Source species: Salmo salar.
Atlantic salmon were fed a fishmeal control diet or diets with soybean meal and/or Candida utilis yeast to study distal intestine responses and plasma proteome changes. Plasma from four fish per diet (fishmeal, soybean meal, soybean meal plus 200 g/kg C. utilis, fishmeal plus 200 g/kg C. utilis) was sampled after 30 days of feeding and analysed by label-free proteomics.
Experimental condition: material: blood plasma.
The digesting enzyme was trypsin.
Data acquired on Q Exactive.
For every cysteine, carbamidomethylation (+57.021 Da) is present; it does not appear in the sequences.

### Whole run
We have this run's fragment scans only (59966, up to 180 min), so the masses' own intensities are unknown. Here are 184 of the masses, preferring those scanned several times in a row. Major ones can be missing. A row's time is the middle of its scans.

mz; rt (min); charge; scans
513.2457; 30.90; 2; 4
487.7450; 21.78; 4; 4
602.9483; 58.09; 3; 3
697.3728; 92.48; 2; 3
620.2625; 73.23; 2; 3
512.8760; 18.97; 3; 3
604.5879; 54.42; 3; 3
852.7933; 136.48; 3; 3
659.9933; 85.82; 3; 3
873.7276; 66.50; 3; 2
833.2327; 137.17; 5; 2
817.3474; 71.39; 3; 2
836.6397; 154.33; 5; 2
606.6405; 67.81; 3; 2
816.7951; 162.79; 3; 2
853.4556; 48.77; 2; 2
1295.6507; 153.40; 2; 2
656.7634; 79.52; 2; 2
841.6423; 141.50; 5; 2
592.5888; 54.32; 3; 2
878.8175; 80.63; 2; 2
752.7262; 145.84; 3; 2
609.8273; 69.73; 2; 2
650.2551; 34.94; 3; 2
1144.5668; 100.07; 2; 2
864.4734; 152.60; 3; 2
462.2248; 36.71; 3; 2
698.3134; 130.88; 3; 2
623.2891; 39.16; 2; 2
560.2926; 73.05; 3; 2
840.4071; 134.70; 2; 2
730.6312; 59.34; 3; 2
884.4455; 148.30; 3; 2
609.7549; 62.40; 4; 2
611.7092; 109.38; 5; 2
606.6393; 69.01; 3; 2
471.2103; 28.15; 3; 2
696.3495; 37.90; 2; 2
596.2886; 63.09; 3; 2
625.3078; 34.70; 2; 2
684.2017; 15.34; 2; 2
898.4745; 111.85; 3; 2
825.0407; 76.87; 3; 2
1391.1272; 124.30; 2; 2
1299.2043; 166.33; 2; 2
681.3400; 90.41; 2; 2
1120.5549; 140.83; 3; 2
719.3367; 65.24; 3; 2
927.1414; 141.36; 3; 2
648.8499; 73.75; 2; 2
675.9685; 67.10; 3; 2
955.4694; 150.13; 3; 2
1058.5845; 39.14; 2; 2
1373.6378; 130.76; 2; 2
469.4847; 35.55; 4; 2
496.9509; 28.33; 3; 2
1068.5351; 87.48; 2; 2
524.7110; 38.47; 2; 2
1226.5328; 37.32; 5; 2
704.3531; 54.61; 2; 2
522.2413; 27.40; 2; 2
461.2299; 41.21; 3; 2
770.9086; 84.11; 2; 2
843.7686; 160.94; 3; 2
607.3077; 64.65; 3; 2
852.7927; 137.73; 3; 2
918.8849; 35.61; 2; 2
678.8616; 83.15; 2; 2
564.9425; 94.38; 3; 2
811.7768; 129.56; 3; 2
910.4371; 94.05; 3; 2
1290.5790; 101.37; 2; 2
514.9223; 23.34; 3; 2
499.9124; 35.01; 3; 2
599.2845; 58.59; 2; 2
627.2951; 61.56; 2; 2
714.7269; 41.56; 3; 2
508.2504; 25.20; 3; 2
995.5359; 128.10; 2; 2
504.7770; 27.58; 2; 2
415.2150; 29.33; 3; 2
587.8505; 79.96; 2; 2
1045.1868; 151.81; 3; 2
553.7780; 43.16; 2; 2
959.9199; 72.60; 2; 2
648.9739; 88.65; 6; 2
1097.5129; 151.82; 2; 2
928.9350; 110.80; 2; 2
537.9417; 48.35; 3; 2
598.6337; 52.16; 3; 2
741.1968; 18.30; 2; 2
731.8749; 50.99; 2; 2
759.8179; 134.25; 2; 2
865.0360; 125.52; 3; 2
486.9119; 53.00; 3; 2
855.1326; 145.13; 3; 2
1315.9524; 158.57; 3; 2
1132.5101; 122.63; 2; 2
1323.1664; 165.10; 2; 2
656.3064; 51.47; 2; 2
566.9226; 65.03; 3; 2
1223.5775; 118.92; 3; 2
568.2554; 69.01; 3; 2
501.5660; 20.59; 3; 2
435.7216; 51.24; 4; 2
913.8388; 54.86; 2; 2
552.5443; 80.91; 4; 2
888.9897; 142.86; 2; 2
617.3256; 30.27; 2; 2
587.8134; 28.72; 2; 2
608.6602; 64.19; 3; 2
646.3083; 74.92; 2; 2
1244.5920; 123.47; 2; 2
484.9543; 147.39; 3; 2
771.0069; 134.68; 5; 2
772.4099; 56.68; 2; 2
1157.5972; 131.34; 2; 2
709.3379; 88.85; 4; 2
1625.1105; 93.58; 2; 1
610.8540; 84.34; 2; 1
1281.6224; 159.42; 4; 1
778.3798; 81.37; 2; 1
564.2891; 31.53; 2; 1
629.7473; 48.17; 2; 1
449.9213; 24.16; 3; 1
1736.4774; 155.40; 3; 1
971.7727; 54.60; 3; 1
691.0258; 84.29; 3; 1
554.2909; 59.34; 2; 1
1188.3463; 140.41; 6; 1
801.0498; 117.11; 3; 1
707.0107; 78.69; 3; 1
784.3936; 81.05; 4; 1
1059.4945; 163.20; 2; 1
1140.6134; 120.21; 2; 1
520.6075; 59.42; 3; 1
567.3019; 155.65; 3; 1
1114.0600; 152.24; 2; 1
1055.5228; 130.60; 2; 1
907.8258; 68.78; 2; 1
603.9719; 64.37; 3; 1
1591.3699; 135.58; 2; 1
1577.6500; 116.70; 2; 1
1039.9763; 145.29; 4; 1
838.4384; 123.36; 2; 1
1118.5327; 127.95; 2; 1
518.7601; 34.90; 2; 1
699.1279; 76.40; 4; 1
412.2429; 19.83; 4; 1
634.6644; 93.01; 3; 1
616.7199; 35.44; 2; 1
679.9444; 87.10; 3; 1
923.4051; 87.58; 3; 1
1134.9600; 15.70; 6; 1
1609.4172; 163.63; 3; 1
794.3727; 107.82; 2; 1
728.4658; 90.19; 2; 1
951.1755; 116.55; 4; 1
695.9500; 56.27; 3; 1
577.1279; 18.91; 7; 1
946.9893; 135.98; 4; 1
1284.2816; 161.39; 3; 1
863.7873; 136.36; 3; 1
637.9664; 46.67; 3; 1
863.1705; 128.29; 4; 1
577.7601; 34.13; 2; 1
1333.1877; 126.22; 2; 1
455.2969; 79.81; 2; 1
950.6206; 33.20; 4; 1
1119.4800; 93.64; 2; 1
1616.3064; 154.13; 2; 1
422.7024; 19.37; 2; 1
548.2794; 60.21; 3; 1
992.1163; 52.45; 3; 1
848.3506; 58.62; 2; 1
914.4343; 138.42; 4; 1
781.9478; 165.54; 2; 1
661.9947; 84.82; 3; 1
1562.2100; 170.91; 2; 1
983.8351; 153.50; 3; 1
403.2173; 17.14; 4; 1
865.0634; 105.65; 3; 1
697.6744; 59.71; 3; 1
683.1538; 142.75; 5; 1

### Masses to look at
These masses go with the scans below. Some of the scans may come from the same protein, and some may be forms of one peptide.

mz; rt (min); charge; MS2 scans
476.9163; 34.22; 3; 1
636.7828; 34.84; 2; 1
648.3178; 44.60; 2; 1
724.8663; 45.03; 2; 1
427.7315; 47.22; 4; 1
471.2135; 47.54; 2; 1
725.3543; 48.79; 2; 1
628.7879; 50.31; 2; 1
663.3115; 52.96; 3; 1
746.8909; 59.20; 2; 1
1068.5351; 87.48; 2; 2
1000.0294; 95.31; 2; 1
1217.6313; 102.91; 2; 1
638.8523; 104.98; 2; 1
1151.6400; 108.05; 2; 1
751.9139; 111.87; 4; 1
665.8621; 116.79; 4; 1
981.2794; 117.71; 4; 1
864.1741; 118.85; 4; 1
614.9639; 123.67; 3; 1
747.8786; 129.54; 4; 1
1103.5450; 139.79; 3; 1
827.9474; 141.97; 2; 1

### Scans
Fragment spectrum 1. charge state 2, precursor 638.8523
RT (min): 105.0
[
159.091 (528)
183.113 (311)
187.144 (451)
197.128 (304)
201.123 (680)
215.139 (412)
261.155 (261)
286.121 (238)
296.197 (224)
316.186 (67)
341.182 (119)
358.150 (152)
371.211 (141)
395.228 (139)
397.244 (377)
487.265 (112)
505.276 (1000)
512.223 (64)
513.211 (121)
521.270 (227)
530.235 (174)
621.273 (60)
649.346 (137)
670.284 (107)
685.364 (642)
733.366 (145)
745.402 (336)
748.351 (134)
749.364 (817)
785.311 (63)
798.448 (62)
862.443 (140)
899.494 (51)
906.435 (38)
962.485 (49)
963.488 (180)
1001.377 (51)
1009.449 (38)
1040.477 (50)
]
ID: VTITIPM(ox)PFGGK
P(correct): 99%
Could also be: -
From: Apolipoprotein B-100 (LOC106571178, A0A1S3M854)
What each peak is: 183.113 = b2-H2O, 187.144 = TI-CO internal, 197.128 = TI-H2O internal, 201.123 = b2, 215.139 = TI internal, 261.155 = y3, 296.197 = b3-H2O, 316.186 = TIT internal, 397.244 = b4-H2O, 505.276 = y5, 685.364 = y7-CH4SO, 749.364 = y7, 798.448 = y8-CH4SO, 862.443 = y8, 899.494 = y9-CH4SO, 963.488 = y9

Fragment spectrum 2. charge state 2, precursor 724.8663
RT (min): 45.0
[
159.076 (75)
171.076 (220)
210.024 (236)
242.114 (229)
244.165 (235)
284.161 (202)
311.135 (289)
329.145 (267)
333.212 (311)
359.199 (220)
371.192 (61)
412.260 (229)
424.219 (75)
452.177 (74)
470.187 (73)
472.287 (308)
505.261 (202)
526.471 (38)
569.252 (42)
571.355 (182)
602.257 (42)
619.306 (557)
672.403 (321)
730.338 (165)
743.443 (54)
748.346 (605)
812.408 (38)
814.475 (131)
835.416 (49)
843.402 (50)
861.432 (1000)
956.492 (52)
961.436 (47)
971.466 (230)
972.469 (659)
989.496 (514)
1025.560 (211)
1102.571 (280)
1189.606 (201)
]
ID: ASTSLQLENGDSVK
P(correct): 99%
Could also be: -
From: Apolipoprotein B-100 (LOC106571178, A0A1S3M854)
What each peak is: 159.076 = b2, 242.114 = b3-H2O, 329.145 = b4-H2O, 333.212 = y3, 371.192 = QLE internal, 505.261 = y5, 619.306 = y6, 730.338 = y7-H2O, 748.346 = y7, 812.408 = b8-H2O, 861.432 = y8, 972.469 = y9-NH3, 989.496 = y9, 1102.571 = y10, 1189.606 = y11

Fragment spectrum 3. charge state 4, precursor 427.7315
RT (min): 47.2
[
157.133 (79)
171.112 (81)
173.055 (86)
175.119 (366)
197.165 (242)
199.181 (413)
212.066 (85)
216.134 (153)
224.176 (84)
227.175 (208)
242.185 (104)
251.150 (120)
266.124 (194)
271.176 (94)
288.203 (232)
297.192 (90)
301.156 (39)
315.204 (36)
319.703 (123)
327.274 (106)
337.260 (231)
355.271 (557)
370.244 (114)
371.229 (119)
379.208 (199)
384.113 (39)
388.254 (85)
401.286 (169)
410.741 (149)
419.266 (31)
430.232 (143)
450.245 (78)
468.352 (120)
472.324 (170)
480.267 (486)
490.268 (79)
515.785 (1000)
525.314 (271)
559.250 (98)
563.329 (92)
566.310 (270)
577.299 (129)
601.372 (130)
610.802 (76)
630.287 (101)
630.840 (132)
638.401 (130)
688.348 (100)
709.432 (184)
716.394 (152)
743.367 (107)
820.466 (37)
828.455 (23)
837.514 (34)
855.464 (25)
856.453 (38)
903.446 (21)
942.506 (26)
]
ID: SKVDFTASRDEAIIR
P(correct): 99%
Could also be: -
From: Apolipoprotein B-100 (LOC106571178, A0A1S3M854)
What each peak is: 175.119 = y1, 199.181 = II-CO internal, 216.134 = b2, 227.175 = II internal, 271.176 = y2-NH3, 288.203 = y2, 297.192 = b3-H2O, 315.204 = b3, 401.286 = y3, 430.232 = b4, 472.324 = y4, 480.267 = y8^2, 490.268 = KVDF internal, 515.785 = y9^2, 566.310 = y10^2, 577.299 = b5, 601.372 = y5, 630.840 = y11-H2O^2, 688.348 = y12-H2O^2, 716.394 = y6, 855.464 = y7-NH3, 942.506 = y8-NH3
Likely interfering peptide: KLILGDNNQALHQLK, 4+, precursor 427.00. Ions: 242.185 = b2, 355.271 = b3, 388.254 = y3, 468.352 = b4, 525.314 = y4, 638.401 = y5, 709.432 = y6

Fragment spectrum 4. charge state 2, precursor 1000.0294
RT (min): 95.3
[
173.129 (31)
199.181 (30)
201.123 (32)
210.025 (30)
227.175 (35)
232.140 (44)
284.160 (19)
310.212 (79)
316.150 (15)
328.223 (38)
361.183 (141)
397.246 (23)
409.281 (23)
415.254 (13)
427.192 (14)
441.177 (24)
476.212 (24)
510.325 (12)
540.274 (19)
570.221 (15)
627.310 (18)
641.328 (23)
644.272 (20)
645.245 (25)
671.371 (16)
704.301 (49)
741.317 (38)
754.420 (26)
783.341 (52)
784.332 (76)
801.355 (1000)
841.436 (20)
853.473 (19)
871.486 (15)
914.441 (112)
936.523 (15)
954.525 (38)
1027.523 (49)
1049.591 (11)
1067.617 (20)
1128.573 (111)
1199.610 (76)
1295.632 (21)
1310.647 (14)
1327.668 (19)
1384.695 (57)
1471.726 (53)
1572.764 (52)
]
ID: ILTVTSGQATLIPPMDEGR
P(correct): 99%
Could also be: -
From: Apolipoprotein B-100 (LOC106571178, A0A1S3M854)
What each peak is: 173.129 = TV-CO internal, 199.181 = a2, 201.123 = TV internal, 227.175 = b2, 232.140 = y2, 310.212 = b3-H2O, 328.223 = b3, 361.183 = y3, 409.281 = b4-H2O, 415.254 = LTVT internal, 441.177 = PPMD internal, 476.212 = y4, 510.325 = b5-H2O, 570.221 = PPMDE internal, 704.301 = y6, 783.341 = y7-H2O, 784.332 = y7-NH3, 801.355 = y7, 853.473 = b9-H2O, 871.486 = b9, 914.441 = y8, 954.525 = b10-H2O, 1027.523 = y9, 1067.617 = b11-H2O, 1128.573 = y10, 1199.610 = y11, 1310.647 = y12-NH3, 1327.668 = y12, 1384.695 = y13, 1471.726 = y14, 1572.764 = y15

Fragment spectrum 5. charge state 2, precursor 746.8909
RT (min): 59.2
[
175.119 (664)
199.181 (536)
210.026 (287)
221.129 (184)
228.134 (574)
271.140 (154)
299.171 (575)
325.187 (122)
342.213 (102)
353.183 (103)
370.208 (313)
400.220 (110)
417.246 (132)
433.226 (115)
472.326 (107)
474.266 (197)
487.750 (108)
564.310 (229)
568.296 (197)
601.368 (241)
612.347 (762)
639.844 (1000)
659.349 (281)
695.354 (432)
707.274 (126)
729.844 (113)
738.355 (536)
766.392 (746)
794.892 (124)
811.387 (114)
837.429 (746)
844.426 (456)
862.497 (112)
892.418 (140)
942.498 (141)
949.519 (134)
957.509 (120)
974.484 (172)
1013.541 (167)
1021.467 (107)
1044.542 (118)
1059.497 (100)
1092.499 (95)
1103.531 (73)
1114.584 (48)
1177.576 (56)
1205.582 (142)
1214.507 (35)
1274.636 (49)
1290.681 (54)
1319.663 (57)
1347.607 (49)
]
Relative to scan 3, the neutral mass is about 215.13 Da lighter. Shared peaks include scan 3's y1, y4 and y5.
ID: VDFTASRDEAIIR
P(correct): 99%
Could also be: -
From: Apolipoprotein B-100 (LOC106571178, A0A1S3M854)
What each peak is: 175.119 = y1, 472.326 = y4, 601.368 = y5, 639.844 = y11^2, 892.418 = b8, 942.498 = y8-NH3, 1013.541 = y9-NH3, 1021.467 = b9, 1092.499 = b10, 1114.584 = y10-NH3, 1205.582 = b11

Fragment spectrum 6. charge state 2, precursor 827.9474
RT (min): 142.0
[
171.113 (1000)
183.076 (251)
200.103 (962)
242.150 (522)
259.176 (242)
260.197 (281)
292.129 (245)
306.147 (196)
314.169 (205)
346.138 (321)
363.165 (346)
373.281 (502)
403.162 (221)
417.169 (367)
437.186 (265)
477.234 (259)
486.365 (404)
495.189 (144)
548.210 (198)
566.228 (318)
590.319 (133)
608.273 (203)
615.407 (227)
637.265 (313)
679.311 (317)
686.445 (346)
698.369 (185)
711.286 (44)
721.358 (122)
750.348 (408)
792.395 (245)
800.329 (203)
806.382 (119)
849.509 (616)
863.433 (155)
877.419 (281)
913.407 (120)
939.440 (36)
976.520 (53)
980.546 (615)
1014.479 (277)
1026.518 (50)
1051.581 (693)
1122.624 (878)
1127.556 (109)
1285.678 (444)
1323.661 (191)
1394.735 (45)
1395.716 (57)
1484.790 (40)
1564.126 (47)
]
ID: GIAQYAAMYAEILLK
P(correct): 99%
Could also be: -
From: Apolipoprotein B-100 (LOC106571178, A0A1S3M854)
What each peak is: 171.113 = b2, 200.103 = AQ internal, 242.150 = b3, 260.197 = y2, 292.129 = QY internal, 306.147 = YAA internal, 314.169 = AEI internal, 363.165 = AQY internal, 373.281 = y3, 437.186 = YAAM internal, 477.234 = YAEI internal, 486.365 = y4, 495.189 = MYAE internal, 615.407 = y5, 686.445 = y6, 698.369 = y12-H2O^2, 806.382 = b8, 849.509 = y7, 980.546 = y8, 1051.581 = y9, 1122.624 = y10, 1285.678 = y11, 1484.790 = y13

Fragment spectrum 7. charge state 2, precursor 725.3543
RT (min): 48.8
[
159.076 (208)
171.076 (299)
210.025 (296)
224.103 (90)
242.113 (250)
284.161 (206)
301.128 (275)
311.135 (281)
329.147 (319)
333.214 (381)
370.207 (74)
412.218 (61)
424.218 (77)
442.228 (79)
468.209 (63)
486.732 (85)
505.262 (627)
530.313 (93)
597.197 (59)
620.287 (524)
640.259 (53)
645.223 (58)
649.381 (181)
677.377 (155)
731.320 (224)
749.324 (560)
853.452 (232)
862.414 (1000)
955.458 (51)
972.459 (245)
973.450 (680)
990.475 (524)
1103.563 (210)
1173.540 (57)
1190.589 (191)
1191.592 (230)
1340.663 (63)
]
Compared with scan 2, this peptide measures about 0.98 Da heavier. Recurring here: that scan's b2, y3 and y5. Shifted by that mass: scan 2's y6 to 620.287, y7 to 749.324, y8 to 862.414, y9 to 990.475, y10 to 1103.563.
ID: ASTSLQLEN(deam)GDSVK
P(correct): 99%
Could also be: -
From: Apolipoprotein B-100 (LOC106571178, A0A1S3M854)
What each peak is: 159.076 = b2, 242.113 = b3-H2O, 329.147 = b4-H2O, 333.214 = y3, 442.228 = b5-H2O, 486.732 = y9-H2O^2, 505.262 = y5, 620.287 = y6, 731.320 = y7-H2O, 749.324 = y7, 862.414 = y8, 972.459 = y9-H2O, 973.450 = y9-NH3, 990.475 = y9, 1103.563 = y10, 1190.589 = y11, 1191.592 = y11 M+1

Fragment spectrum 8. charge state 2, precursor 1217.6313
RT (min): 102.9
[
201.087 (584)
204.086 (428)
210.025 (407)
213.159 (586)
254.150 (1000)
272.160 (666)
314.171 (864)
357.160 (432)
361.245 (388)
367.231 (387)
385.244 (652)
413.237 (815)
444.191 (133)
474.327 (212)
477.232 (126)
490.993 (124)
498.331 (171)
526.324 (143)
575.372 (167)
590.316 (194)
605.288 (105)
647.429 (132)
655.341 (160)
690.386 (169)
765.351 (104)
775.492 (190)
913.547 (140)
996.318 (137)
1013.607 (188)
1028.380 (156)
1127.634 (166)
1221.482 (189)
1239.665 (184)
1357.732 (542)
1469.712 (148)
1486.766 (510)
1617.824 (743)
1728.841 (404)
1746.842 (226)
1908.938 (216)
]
ID: LVAELYQMETENTHSLTLTLK
P(correct): 99%
Could also be: -
From: Apolipoprotein B-100 (LOC106571178, A0A1S3M854)
What each peak is: 201.087 = AE internal, 213.159 = b2, 314.171 = AEL internal, 361.245 = y3, 385.244 = a4, 413.237 = b4, 474.327 = y4, 477.232 = AELY internal, 498.331 = a5, 526.324 = b5, 575.372 = y5, 775.492 = y7, 1013.607 = y9, 1127.634 = y10, 1239.665 = y11-NH3, 1357.732 = y12, 1486.766 = y13, 1617.824 = y14, 1728.841 = y15-NH3, 1908.938 = y16

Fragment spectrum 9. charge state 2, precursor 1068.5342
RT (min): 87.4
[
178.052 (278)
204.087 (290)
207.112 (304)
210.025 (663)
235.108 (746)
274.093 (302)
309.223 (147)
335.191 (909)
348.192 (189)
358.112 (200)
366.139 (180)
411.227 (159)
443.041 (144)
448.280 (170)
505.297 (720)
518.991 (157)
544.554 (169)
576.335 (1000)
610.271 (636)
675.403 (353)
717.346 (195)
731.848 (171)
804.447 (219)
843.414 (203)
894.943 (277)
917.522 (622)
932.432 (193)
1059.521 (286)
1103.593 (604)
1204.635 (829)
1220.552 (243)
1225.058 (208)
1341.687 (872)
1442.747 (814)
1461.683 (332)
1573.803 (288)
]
ID: YALSQMTHTADLEVAGLSTK
P(correct): 99%
Could also be: -
From: Apolipoprotein B-100 (LOC106571178, A0A1S3M854)
What each peak is: 207.112 = a2, 235.108 = b2, 335.191 = y3, 348.192 = b3, 448.280 = y4, 505.297 = y5, 576.335 = y6, 610.271 = b11^2, 675.403 = y7, 804.447 = y8, 894.943 = y17^2, 917.522 = y9, 932.432 = b8, 1059.521 = p-H2O^2, 1103.593 = y11, 1204.635 = y12, 1341.687 = y13, 1442.747 = y14, 1461.683 = b13, 1573.803 = y15

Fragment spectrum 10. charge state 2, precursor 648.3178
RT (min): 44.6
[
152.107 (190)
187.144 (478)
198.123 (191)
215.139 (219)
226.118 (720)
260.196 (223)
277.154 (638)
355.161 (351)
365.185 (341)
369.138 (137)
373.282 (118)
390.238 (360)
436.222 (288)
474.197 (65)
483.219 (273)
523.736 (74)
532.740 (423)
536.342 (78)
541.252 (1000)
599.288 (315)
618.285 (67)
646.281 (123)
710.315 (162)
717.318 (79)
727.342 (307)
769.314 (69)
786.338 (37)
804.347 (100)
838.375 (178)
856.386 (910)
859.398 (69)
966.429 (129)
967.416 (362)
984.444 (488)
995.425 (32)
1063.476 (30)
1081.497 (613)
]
ID: LTPQEQYASMK
P(correct): 99%
Could also be: -
From: Apolipoprotein B-100 (LOC106571178, A0A1S3M854)
What each peak is: 187.144 = a2, 198.123 = PQ-CO internal, 215.139 = b2, 226.118 = PQ internal, 355.161 = PQE internal, 365.185 = y3, 436.222 = y4, 483.219 = PQEQ internal, 532.740 = y9-NH3^2, 541.252 = y9^2, 599.288 = y5, 646.281 = PQEQY internal, 710.315 = y6-NH3, 717.318 = PQEQYA internal, 727.342 = y6, 838.375 = y7-H2O, 856.386 = y7, 966.429 = y8-H2O, 967.416 = y8-NH3, 984.444 = y8, 1081.497 = y9

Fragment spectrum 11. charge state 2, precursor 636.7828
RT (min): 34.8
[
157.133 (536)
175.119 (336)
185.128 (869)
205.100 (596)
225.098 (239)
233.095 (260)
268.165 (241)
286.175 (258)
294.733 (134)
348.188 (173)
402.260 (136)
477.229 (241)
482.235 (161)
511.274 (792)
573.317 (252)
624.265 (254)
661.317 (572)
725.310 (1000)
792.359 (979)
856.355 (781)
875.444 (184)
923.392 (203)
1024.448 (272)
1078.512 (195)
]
ID: IATMMTM(ox)ENSK
P(correct): 99%
Could also be: -
From: Apolipoprotein B-100 (LOC106571178, A0A1S3M854)
What each peak is: 157.133 = a2, 185.128 = b2, 205.100 = TM-CO internal, 233.095 = TM internal, 268.165 = b3-H2O, 286.175 = b3, 348.188 = y3, 477.229 = y4, 624.265 = y5, 661.317 = y6-CH4SO, 725.310 = y6, 792.359 = y7-CH4SO, 856.355 = y7, 923.392 = y8-CH4SO, 1024.448 = y9-CH4SO

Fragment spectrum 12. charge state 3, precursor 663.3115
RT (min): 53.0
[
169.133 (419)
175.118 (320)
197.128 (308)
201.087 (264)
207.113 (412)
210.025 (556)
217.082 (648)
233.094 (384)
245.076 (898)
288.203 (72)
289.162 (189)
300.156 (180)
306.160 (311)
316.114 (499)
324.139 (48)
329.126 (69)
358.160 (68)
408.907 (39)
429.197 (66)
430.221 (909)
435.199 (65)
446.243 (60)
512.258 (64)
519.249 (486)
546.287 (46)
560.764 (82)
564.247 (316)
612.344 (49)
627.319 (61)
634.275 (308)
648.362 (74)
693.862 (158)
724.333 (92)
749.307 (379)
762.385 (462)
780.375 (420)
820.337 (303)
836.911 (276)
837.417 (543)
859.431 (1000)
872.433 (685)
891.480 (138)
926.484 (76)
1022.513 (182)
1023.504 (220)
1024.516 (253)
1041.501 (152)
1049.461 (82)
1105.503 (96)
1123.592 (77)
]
ID: DEAIIRVENQADDTENR
P(correct): 90%
Could also be: -
From: Apolipoprotein B-100 (LOC106571178, A0A1S3M854)
What each peak is: 175.118 = y1, 201.087 = EA internal, 217.082 = a2, 245.076 = b2, 289.162 = y2, 316.114 = b3, 429.197 = b4, 512.258 = b9-NH3^2, 519.249 = y4, 634.275 = y5, 749.307 = y6, 780.375 = y13^2, 820.337 = y7, 836.911 = y14^2, 837.417 = y14^2 M+1, 872.433 = y15^2, 926.484 = b8, 1022.513 = b9-H2O, 1023.504 = b9-NH3, 1024.516 = b9-NH3 M+1

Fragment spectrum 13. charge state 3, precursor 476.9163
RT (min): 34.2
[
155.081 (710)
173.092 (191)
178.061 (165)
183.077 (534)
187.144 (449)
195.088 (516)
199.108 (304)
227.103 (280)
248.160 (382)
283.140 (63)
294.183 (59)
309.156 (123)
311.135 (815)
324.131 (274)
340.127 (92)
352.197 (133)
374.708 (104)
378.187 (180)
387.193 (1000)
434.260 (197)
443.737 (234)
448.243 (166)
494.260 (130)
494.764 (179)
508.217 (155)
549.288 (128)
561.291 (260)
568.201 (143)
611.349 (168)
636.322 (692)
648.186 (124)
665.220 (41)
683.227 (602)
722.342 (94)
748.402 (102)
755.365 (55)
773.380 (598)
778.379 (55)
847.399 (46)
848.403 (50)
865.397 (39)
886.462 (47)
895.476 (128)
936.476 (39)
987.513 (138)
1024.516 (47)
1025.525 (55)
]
ID: EAQLTIHSDSVTK
P(correct): 99%
Could also be: -
From: Apolipoprotein B-100 (LOC106571178, A0A1S3M854)
What each peak is: 173.092 = a2, 183.077 = b2-H2O, 248.160 = y2, 311.135 = b3-H2O, 340.127 = HSD internal, 352.197 = TIH internal, 378.187 = y7-H2O^2, 387.193 = y7^2, 434.260 = y4, 443.737 = y8^2, 494.260 = y9^2, 549.288 = y5, 636.322 = y6, 755.365 = y7-H2O, 773.380 = y7, 886.462 = y8, 987.513 = y9

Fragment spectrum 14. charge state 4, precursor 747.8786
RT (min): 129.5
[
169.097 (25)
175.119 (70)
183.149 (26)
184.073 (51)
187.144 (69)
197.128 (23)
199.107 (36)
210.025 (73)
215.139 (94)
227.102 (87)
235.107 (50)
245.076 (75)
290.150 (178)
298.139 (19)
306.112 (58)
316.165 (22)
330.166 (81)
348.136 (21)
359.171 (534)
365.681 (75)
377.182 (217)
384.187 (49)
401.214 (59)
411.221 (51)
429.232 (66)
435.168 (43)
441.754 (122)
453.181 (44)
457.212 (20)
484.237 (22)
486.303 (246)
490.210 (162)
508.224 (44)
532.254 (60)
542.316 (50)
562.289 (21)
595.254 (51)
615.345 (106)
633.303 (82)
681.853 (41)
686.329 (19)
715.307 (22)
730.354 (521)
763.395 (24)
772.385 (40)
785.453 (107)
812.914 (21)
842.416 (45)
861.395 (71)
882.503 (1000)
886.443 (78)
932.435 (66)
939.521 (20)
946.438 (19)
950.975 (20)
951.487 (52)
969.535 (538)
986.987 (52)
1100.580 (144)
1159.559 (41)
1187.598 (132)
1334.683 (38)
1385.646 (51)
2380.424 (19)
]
ID: ITLDVPMVETLKDNM(ox)PELAMPTMPER as its M+1 isotope
P(correct): 45%
Could also be: ITLDVPM(ox)VETLKDNMPELAMPTMPER as its M+1 isotope - 35%
The peaks do not settle the modification site.
From: Apolipoprotein B-100 (LOC106571178, A0A1S3M854)
What each peak is under the best match: 175.119 = y1, 187.144 = a2, 197.128 = b2-H2O, 215.139 = b2, 330.166 = TLD internal, 365.681 = y6^2, 384.187 = y3-NH3, 401.214 = y3, 411.221 = PELA internal, 429.232 = TLDV internal, 457.212 = PMVE internal, 532.254 = y4, 542.316 = b5, 633.303 = y5, 730.354 = y6, 861.395 = y7, 932.435 = y8

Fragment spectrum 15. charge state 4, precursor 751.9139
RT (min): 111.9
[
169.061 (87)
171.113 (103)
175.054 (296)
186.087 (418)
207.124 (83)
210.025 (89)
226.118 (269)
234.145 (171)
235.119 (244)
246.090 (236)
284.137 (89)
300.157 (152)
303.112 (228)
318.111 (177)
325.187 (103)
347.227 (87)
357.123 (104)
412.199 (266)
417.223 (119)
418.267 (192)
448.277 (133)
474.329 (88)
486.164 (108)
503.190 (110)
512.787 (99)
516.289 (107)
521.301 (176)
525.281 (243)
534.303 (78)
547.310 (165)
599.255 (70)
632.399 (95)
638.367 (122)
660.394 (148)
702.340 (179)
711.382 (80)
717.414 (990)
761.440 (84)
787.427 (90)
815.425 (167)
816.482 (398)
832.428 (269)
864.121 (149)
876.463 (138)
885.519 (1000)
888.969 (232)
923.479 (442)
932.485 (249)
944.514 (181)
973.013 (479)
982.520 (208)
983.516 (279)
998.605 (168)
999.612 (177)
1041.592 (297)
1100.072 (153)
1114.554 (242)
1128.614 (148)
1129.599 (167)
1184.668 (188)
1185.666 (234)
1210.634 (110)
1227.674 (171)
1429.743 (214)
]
ID: SSEELRIPAMLTTPHLSVPQVGLELASK as its M+1 isotope
P(correct): 99%
Could also be: -
From: Apolipoprotein B-100 (LOC106571178, A0A1S3M854)
What each peak is: 171.113 = GL internal, 207.124 = PH-CO internal, 226.118 = PQ internal, 234.145 = y2, 235.119 = PH internal, 300.157 = TTP internal, 325.187 = VPQ internal, 418.267 = y4, 512.787 = y10-NH3^2, 521.301 = y10^2, 534.303 = PHLSV internal, 547.310 = y5, 660.394 = y6, 702.340 = b6, 717.414 = y7, 787.427 = a7, 815.425 = b7, 816.482 = y8, 832.428 = b15^2, 888.969 = b16^2, 923.479 = b17-H2O^2, 932.485 = b17^2, 973.013 = b18-H2O^2, 983.516 = b9, 1041.592 = y10, 1114.554 = b10, 1429.743 = b13

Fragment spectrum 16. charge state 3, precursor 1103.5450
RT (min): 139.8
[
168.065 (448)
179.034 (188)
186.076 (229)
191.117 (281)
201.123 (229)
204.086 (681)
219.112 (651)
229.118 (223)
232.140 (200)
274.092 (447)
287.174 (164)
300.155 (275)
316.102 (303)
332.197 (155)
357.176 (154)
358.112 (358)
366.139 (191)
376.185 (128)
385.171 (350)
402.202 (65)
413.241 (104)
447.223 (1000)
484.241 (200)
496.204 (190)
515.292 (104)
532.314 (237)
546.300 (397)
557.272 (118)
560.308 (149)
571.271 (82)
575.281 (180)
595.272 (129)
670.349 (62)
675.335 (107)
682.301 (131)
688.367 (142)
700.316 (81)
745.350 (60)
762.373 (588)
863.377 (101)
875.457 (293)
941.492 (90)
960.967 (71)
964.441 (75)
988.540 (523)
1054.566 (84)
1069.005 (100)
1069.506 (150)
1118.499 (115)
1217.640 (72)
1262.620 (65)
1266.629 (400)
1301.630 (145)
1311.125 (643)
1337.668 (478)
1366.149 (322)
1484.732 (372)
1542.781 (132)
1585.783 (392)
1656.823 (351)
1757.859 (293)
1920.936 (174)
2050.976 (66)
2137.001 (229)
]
ID: FALDIQPTGEVSEYTATFAYDLLSEGKEGR as its M+1 isotope
P(correct): 99%
Could also be: -
From: Apolipoprotein B-100 (LOC106571178, A0A1S3M854)
What each peak is: 191.117 = a2, 201.123 = LS internal, 219.112 = b2, 229.118 = LD internal, 232.140 = y2, 300.155 = ALD internal, 332.197 = b3, 357.176 = DIQ internal, 385.171 = PTGE internal, 413.241 = ALDI internal, 447.223 = b4, 484.241 = PTGEV internal, 532.314 = a5, 546.300 = y5, 560.308 = b5, 571.271 = PTGEVS internal, 670.349 = b6-H2O, 675.335 = y6, 688.367 = b6, 745.350 = y7-NH3, 762.373 = y7, 875.457 = y8, 960.967 = y17^2, 988.540 = y9, 1069.005 = y19^2, 1069.506 = y19^2 M+1, 1266.629 = y11, 1301.630 = y24-H2O^2, 1337.668 = y12, 1366.149 = y25-NH3^2, 1484.732 = y13, 1585.783 = y14, 1656.823 = y15, 1757.859 = y16, 1920.936 = y17, 2137.001 = y19

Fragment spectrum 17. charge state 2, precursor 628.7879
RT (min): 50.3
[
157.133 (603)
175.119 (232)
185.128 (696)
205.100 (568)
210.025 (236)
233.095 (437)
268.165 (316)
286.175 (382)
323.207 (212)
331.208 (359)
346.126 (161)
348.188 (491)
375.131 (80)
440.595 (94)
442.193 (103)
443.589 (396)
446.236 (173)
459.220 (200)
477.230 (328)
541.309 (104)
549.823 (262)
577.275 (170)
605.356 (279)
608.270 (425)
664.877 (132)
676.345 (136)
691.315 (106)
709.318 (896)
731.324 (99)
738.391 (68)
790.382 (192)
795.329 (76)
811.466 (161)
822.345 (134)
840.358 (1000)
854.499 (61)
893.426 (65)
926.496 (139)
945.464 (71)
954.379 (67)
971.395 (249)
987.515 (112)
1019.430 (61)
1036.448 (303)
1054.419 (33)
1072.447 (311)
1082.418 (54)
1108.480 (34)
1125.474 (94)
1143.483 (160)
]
Against scan 11, the neutral mass is about 15.99 Da lighter. Shared peaks include that scan's b2, b3, y3 and y4. Moved by the same mass: scan 11's y5 to 608.270, y6 to 709.318, y7 to 840.358.
ID: IATMMTMENSK
P(correct): 99%
Could also be: -
From: Apolipoprotein B-100 (LOC106571178, A0A1S3M854)
What each peak is: 157.133 = a2, 185.128 = b2, 205.100 = TM-CO internal, 233.095 = TM internal, 268.165 = b3-H2O, 286.175 = b3, 348.188 = y3, 375.131 = MEN internal, 459.220 = y4-H2O, 477.230 = y4, 608.270 = y5, 709.318 = y6, 822.345 = y7-H2O, 840.358 = y7, 954.379 = y8-NH3, 971.395 = y8, 1072.447 = y9, 1125.474 = y10-H2O, 1143.483 = y10

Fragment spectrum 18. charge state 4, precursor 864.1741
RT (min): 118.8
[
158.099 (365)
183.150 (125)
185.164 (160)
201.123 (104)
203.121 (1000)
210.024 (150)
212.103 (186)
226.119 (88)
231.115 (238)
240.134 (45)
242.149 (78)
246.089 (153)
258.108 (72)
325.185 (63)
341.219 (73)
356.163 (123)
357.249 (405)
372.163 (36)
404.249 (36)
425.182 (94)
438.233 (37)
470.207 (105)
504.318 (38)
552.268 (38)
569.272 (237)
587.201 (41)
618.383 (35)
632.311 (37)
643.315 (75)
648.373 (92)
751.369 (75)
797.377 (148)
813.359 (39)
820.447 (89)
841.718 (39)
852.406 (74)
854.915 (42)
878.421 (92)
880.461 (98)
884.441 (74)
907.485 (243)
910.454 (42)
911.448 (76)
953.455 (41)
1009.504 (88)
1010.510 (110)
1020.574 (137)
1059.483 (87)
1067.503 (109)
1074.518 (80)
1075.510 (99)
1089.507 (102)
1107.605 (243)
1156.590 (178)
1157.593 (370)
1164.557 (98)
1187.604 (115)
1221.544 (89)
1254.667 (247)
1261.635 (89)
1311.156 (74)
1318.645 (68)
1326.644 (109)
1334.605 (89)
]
ID: MVSGTDNEVFAHYIFMDNKFSLSTASGFPLK
P(correct): 90%
Could also be: -
From: Apolipoprotein B-100 (LOC106571178, A0A1S3M854)
What each peak is: 203.121 = a2, 231.115 = b2, 357.249 = y3, 372.163 = AHY internal, 504.318 = y4, 648.373 = y6, 820.447 = y8, 907.485 = y9, 1020.574 = y10, 1107.605 = y11, 1187.604 = y21^2, 1254.667 = y12

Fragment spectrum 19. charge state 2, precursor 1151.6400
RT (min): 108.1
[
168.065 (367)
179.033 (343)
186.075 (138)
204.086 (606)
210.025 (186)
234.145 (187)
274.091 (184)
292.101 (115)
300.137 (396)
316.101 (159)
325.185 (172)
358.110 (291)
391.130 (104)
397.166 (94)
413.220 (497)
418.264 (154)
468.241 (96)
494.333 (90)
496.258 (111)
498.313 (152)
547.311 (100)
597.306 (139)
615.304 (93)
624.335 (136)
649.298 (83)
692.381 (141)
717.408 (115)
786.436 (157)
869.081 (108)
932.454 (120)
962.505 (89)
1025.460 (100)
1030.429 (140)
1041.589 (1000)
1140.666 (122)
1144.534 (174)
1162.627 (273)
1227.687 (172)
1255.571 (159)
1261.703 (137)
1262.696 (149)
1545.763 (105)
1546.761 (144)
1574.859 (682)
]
ID: IPAMLTTPHLSVPQVGLELASK
P(correct): 90%
Could also be: -
From: Apolipoprotein B-100 (LOC106571178, A0A1S3M854)
What each peak is: 234.145 = y2, 300.137 = PAM internal, 325.185 = VPQ internal, 413.220 = b4, 418.264 = y4, 547.311 = y5, 624.335 = PQVGLE internal, 717.408 = y7, 962.505 = b9, 1041.589 = y10, 1140.666 = y11, 1162.627 = b11, 1227.687 = y12, 1261.703 = b12, 1262.696 = b12 M+1, 1574.859 = y15

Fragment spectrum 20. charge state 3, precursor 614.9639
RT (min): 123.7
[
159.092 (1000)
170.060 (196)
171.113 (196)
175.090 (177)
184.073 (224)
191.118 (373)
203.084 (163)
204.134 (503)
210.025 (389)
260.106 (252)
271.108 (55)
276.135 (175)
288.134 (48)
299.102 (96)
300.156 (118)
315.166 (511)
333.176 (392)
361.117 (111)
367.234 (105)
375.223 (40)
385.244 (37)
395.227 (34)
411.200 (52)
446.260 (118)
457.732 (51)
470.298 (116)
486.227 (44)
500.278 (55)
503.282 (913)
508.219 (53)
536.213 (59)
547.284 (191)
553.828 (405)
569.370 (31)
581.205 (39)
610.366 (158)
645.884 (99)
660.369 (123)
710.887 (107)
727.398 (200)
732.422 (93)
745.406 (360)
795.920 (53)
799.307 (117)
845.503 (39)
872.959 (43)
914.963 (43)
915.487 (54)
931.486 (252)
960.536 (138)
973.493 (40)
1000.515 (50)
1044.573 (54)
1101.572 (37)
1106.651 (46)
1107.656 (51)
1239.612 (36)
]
ID: AFGYNMDIWEIGIEGK
P(correct): 99%
Could also be: -
From: Apolipoprotein B-100 (LOC106571178, A0A1S3M854)
What each peak is: 159.092 = immonium W, 171.113 = IG internal, 191.118 = a2, 204.134 = y2, 276.135 = b3, 300.156 = EIG internal, 315.166 = y3-H2O, 333.176 = y3, 361.117 = NMD internal, 446.260 = y4, 457.732 = y8-NH3^2, 503.282 = y5, 536.213 = b5-NH3, 727.398 = y7-H2O, 745.406 = y7, 799.307 = b7, 931.486 = y8, 1044.573 = y9

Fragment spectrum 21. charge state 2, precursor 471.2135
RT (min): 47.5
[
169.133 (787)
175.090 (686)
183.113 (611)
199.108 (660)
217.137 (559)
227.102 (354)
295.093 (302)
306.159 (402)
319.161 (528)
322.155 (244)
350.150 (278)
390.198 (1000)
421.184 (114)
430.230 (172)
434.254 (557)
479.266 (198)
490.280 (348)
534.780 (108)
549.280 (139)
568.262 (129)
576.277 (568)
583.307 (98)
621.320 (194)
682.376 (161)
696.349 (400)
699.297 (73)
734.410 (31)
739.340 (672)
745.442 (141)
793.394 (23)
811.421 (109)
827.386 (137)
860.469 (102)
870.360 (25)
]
ID: AMYWAGDK
P(correct): 98%
Could also be: -
From: Apolipoprotein B-100 (LOC106571178, A0A1S3M854)
What each peak is: 175.090 = a2, 319.161 = y3, 390.198 = y4, 421.184 = YWA internal, 576.277 = y5, 739.340 = y6

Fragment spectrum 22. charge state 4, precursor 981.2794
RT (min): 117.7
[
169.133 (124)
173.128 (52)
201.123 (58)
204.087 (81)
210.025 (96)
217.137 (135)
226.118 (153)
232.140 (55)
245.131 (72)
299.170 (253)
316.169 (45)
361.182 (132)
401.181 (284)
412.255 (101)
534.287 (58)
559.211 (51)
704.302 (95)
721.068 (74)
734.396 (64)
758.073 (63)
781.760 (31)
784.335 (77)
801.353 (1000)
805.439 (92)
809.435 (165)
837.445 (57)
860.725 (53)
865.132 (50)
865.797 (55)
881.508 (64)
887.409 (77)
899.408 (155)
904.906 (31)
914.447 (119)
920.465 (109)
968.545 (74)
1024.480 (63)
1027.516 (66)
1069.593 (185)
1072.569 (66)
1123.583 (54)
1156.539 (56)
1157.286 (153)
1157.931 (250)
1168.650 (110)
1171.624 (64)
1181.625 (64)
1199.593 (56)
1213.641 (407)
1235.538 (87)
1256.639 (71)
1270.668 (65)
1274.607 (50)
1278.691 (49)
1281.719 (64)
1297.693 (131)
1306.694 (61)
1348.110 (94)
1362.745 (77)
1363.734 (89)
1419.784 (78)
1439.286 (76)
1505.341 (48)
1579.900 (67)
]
ID: LGIPAPQGSTQLFR(cit)VSNRILTVTSGQATLIPPMDEGR
P(correct): 15%
Could also be: LGIPAPQGSTQLFRVSN(deam)RILTVTSGQATLIPPMDEGR - 10%; LGIPAPQGSTQLFRVSNRILTVTSGQATLIPPMDEGR as its M+1 isotope - 5%
From: Apolipoprotein B-100 (LOC106571178, A0A1S3M854), if the peptide is right
What each peak is under the best match: 232.140 = y2, 361.182 = y3, 401.181 = y7^2, 704.302 = y6, 734.396 = b14^2, 784.335 = y7-NH3, 801.353 = y7, 865.797 = b25^3, 914.447 = y8, 1027.516 = y9, 1199.593 = y11, 1213.641 = y34^3, 1297.693 = y24-H2O^2, 1306.694 = y24^2, 1439.286 = b28-H2O^2

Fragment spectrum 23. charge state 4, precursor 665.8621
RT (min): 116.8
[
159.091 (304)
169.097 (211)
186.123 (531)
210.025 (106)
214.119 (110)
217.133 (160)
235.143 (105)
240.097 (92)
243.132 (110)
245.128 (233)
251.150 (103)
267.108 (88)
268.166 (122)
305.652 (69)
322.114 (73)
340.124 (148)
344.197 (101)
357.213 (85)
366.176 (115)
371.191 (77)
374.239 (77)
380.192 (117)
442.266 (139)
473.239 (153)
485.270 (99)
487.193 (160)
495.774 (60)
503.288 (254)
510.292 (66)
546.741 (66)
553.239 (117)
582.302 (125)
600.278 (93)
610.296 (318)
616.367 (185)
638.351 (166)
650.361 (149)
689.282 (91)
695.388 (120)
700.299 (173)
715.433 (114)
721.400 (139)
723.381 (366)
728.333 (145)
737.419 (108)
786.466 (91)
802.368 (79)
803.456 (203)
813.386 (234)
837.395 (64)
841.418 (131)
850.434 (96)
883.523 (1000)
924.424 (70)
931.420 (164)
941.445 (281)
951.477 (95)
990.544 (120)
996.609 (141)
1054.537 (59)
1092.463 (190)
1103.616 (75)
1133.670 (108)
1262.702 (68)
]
ID: NVDSHFIQLPFVEHLPAVIEQVK as its M+1 isotope
P(correct): 99%
Could also be: -
From: Apolipoprotein B-100 (LOC106571178, A0A1S3M854)
What each peak is: 169.097 = PA internal, 186.123 = a2, 214.119 = b2, 217.133 = PF-CO internal, 243.132 = IE internal, 245.128 = PF internal, 251.150 = HL internal, 267.108 = EH internal, 268.166 = PAV internal, 322.114 = DSH-H2O internal, 340.124 = DSH internal, 344.197 = PFV internal, 357.213 = y3-NH3, 366.176 = VEH internal, 371.191 = IEQ internal, 374.239 = y3, 380.192 = EHL internal, 442.266 = y8^2, 473.239 = PFVE internal, 485.270 = y4-H2O, 487.193 = DSHF internal, 503.288 = y4, 510.292 = PAVIE internal, 553.239 = b5, 610.296 = PFVEH internal, 616.367 = y5, 638.351 = PAVIEQ internal, 700.299 = b6, 715.433 = y6, 723.381 = PFVEHL internal, 786.466 = y7, 803.456 = y14^2, 813.386 = b7, 883.523 = y8, 924.424 = b8-NH3, 941.445 = b8, 996.609 = y9, 1054.537 = b9, 1133.670 = y10, 1262.702 = y11

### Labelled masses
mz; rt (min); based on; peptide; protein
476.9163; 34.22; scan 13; EAQLTIHSDSVTK; Apolipoprotein B-100 (A0A1S3M854)
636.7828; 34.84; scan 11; IATMMTM(ox)ENSK; Apolipoprotein B-100 (A0A1S3M854)
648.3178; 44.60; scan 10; LTPQEQYASMK; Apolipoprotein B-100 (A0A1S3M854)
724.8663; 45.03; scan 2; ASTSLQLENGDSVK; Apolipoprotein B-100 (A0A1S3M854)
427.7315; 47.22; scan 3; SKVDFTASRDEAIIR; Apolipoprotein B-100 (A0A1S3M854)
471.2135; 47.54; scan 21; AMYWAGDK; Apolipoprotein B-100 (A0A1S3M854)
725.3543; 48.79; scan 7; ASTSLQLEN(deam)GDSVK; Apolipoprotein B-100 (A0A1S3M854)
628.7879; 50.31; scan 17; IATMMTMENSK; Apolipoprotein B-100 (A0A1S3M854)
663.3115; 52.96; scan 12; DEAIIRVENQADDTENR; Apolipoprotein B-100 (A0A1S3M854)
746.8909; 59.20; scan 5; VDFTASRDEAIIR; Apolipoprotein B-100 (A0A1S3M854)
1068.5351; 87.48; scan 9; YALSQMTHTADLEVAGLSTK; Apolipoprotein B-100 (A0A1S3M854)
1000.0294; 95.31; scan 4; ILTVTSGQATLIPPMDEGR; Apolipoprotein B-100 (A0A1S3M854)
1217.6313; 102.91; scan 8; LVAELYQMETENTHSLTLTLK; Apolipoprotein B-100 (A0A1S3M854)
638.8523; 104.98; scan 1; VTITIPM(ox)PFGGK; Apolipoprotein B-100 (A0A1S3M854)
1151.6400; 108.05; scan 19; IPAMLTTPHLSVPQVGLELASK; Apolipoprotein B-100 (A0A1S3M854)
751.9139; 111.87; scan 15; SSEELRIPAMLTTPHLSVPQVGLELASK as its M+1 isotope; Apolipoprotein B-100 (A0A1S3M854)
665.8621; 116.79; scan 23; NVDSHFIQLPFVEHLPAVIEQVK as its M+1 isotope; Apolipoprotein B-100 (A0A1S3M854)
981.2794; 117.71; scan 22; LGIPAPQGSTQLFR(cit)VSNRILTVTSGQATLIPPMDEGR (only a guess); Apolipoprotein B-100 (A0A1S3M854), if the peptide is right
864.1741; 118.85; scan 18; MVSGTDNEVFAHYIFMDNKFSLSTASGFPLK; Apolipoprotein B-100 (A0A1S3M854)
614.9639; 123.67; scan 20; AFGYNMDIWEIGIEGK; Apolipoprotein B-100 (A0A1S3M854)
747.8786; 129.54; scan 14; ITLDVPMVETLKDNM(ox)PELAMPTMPER as its M+1 isotope (site uncertain); Apolipoprotein B-100 (A0A1S3M854)
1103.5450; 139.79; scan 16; FALDIQPTGEVSEYTATFAYDLLSEGKEGR as its M+1 isotope; Apolipoprotein B-100 (A0A1S3M854)
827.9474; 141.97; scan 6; GIAQYAAMYAEILLK; Apolipoprotein B-100 (A0A1S3M854)

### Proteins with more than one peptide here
- Scans 1, 2, 3, 4, 5, 6, 7, 8, 9, 10, 11, 12, 13, 14, 15, 16, 17, 18, 19, 20, 21 and 23: 20 peptides of Apolipoprotein B-100 (LOC106571178, A0A1S3M854). These scans cover residues 675-690, 713-720, 791-805, 815-845, 938-956, 997-1026, 1230-1255, 1273-1312, 1546-1558, 1566-1591, 1723-1743, 1841-1860, 1930-1943, 1954-1964 and 2020-2053 of its 3313 residues. Scan 22 may belong here too.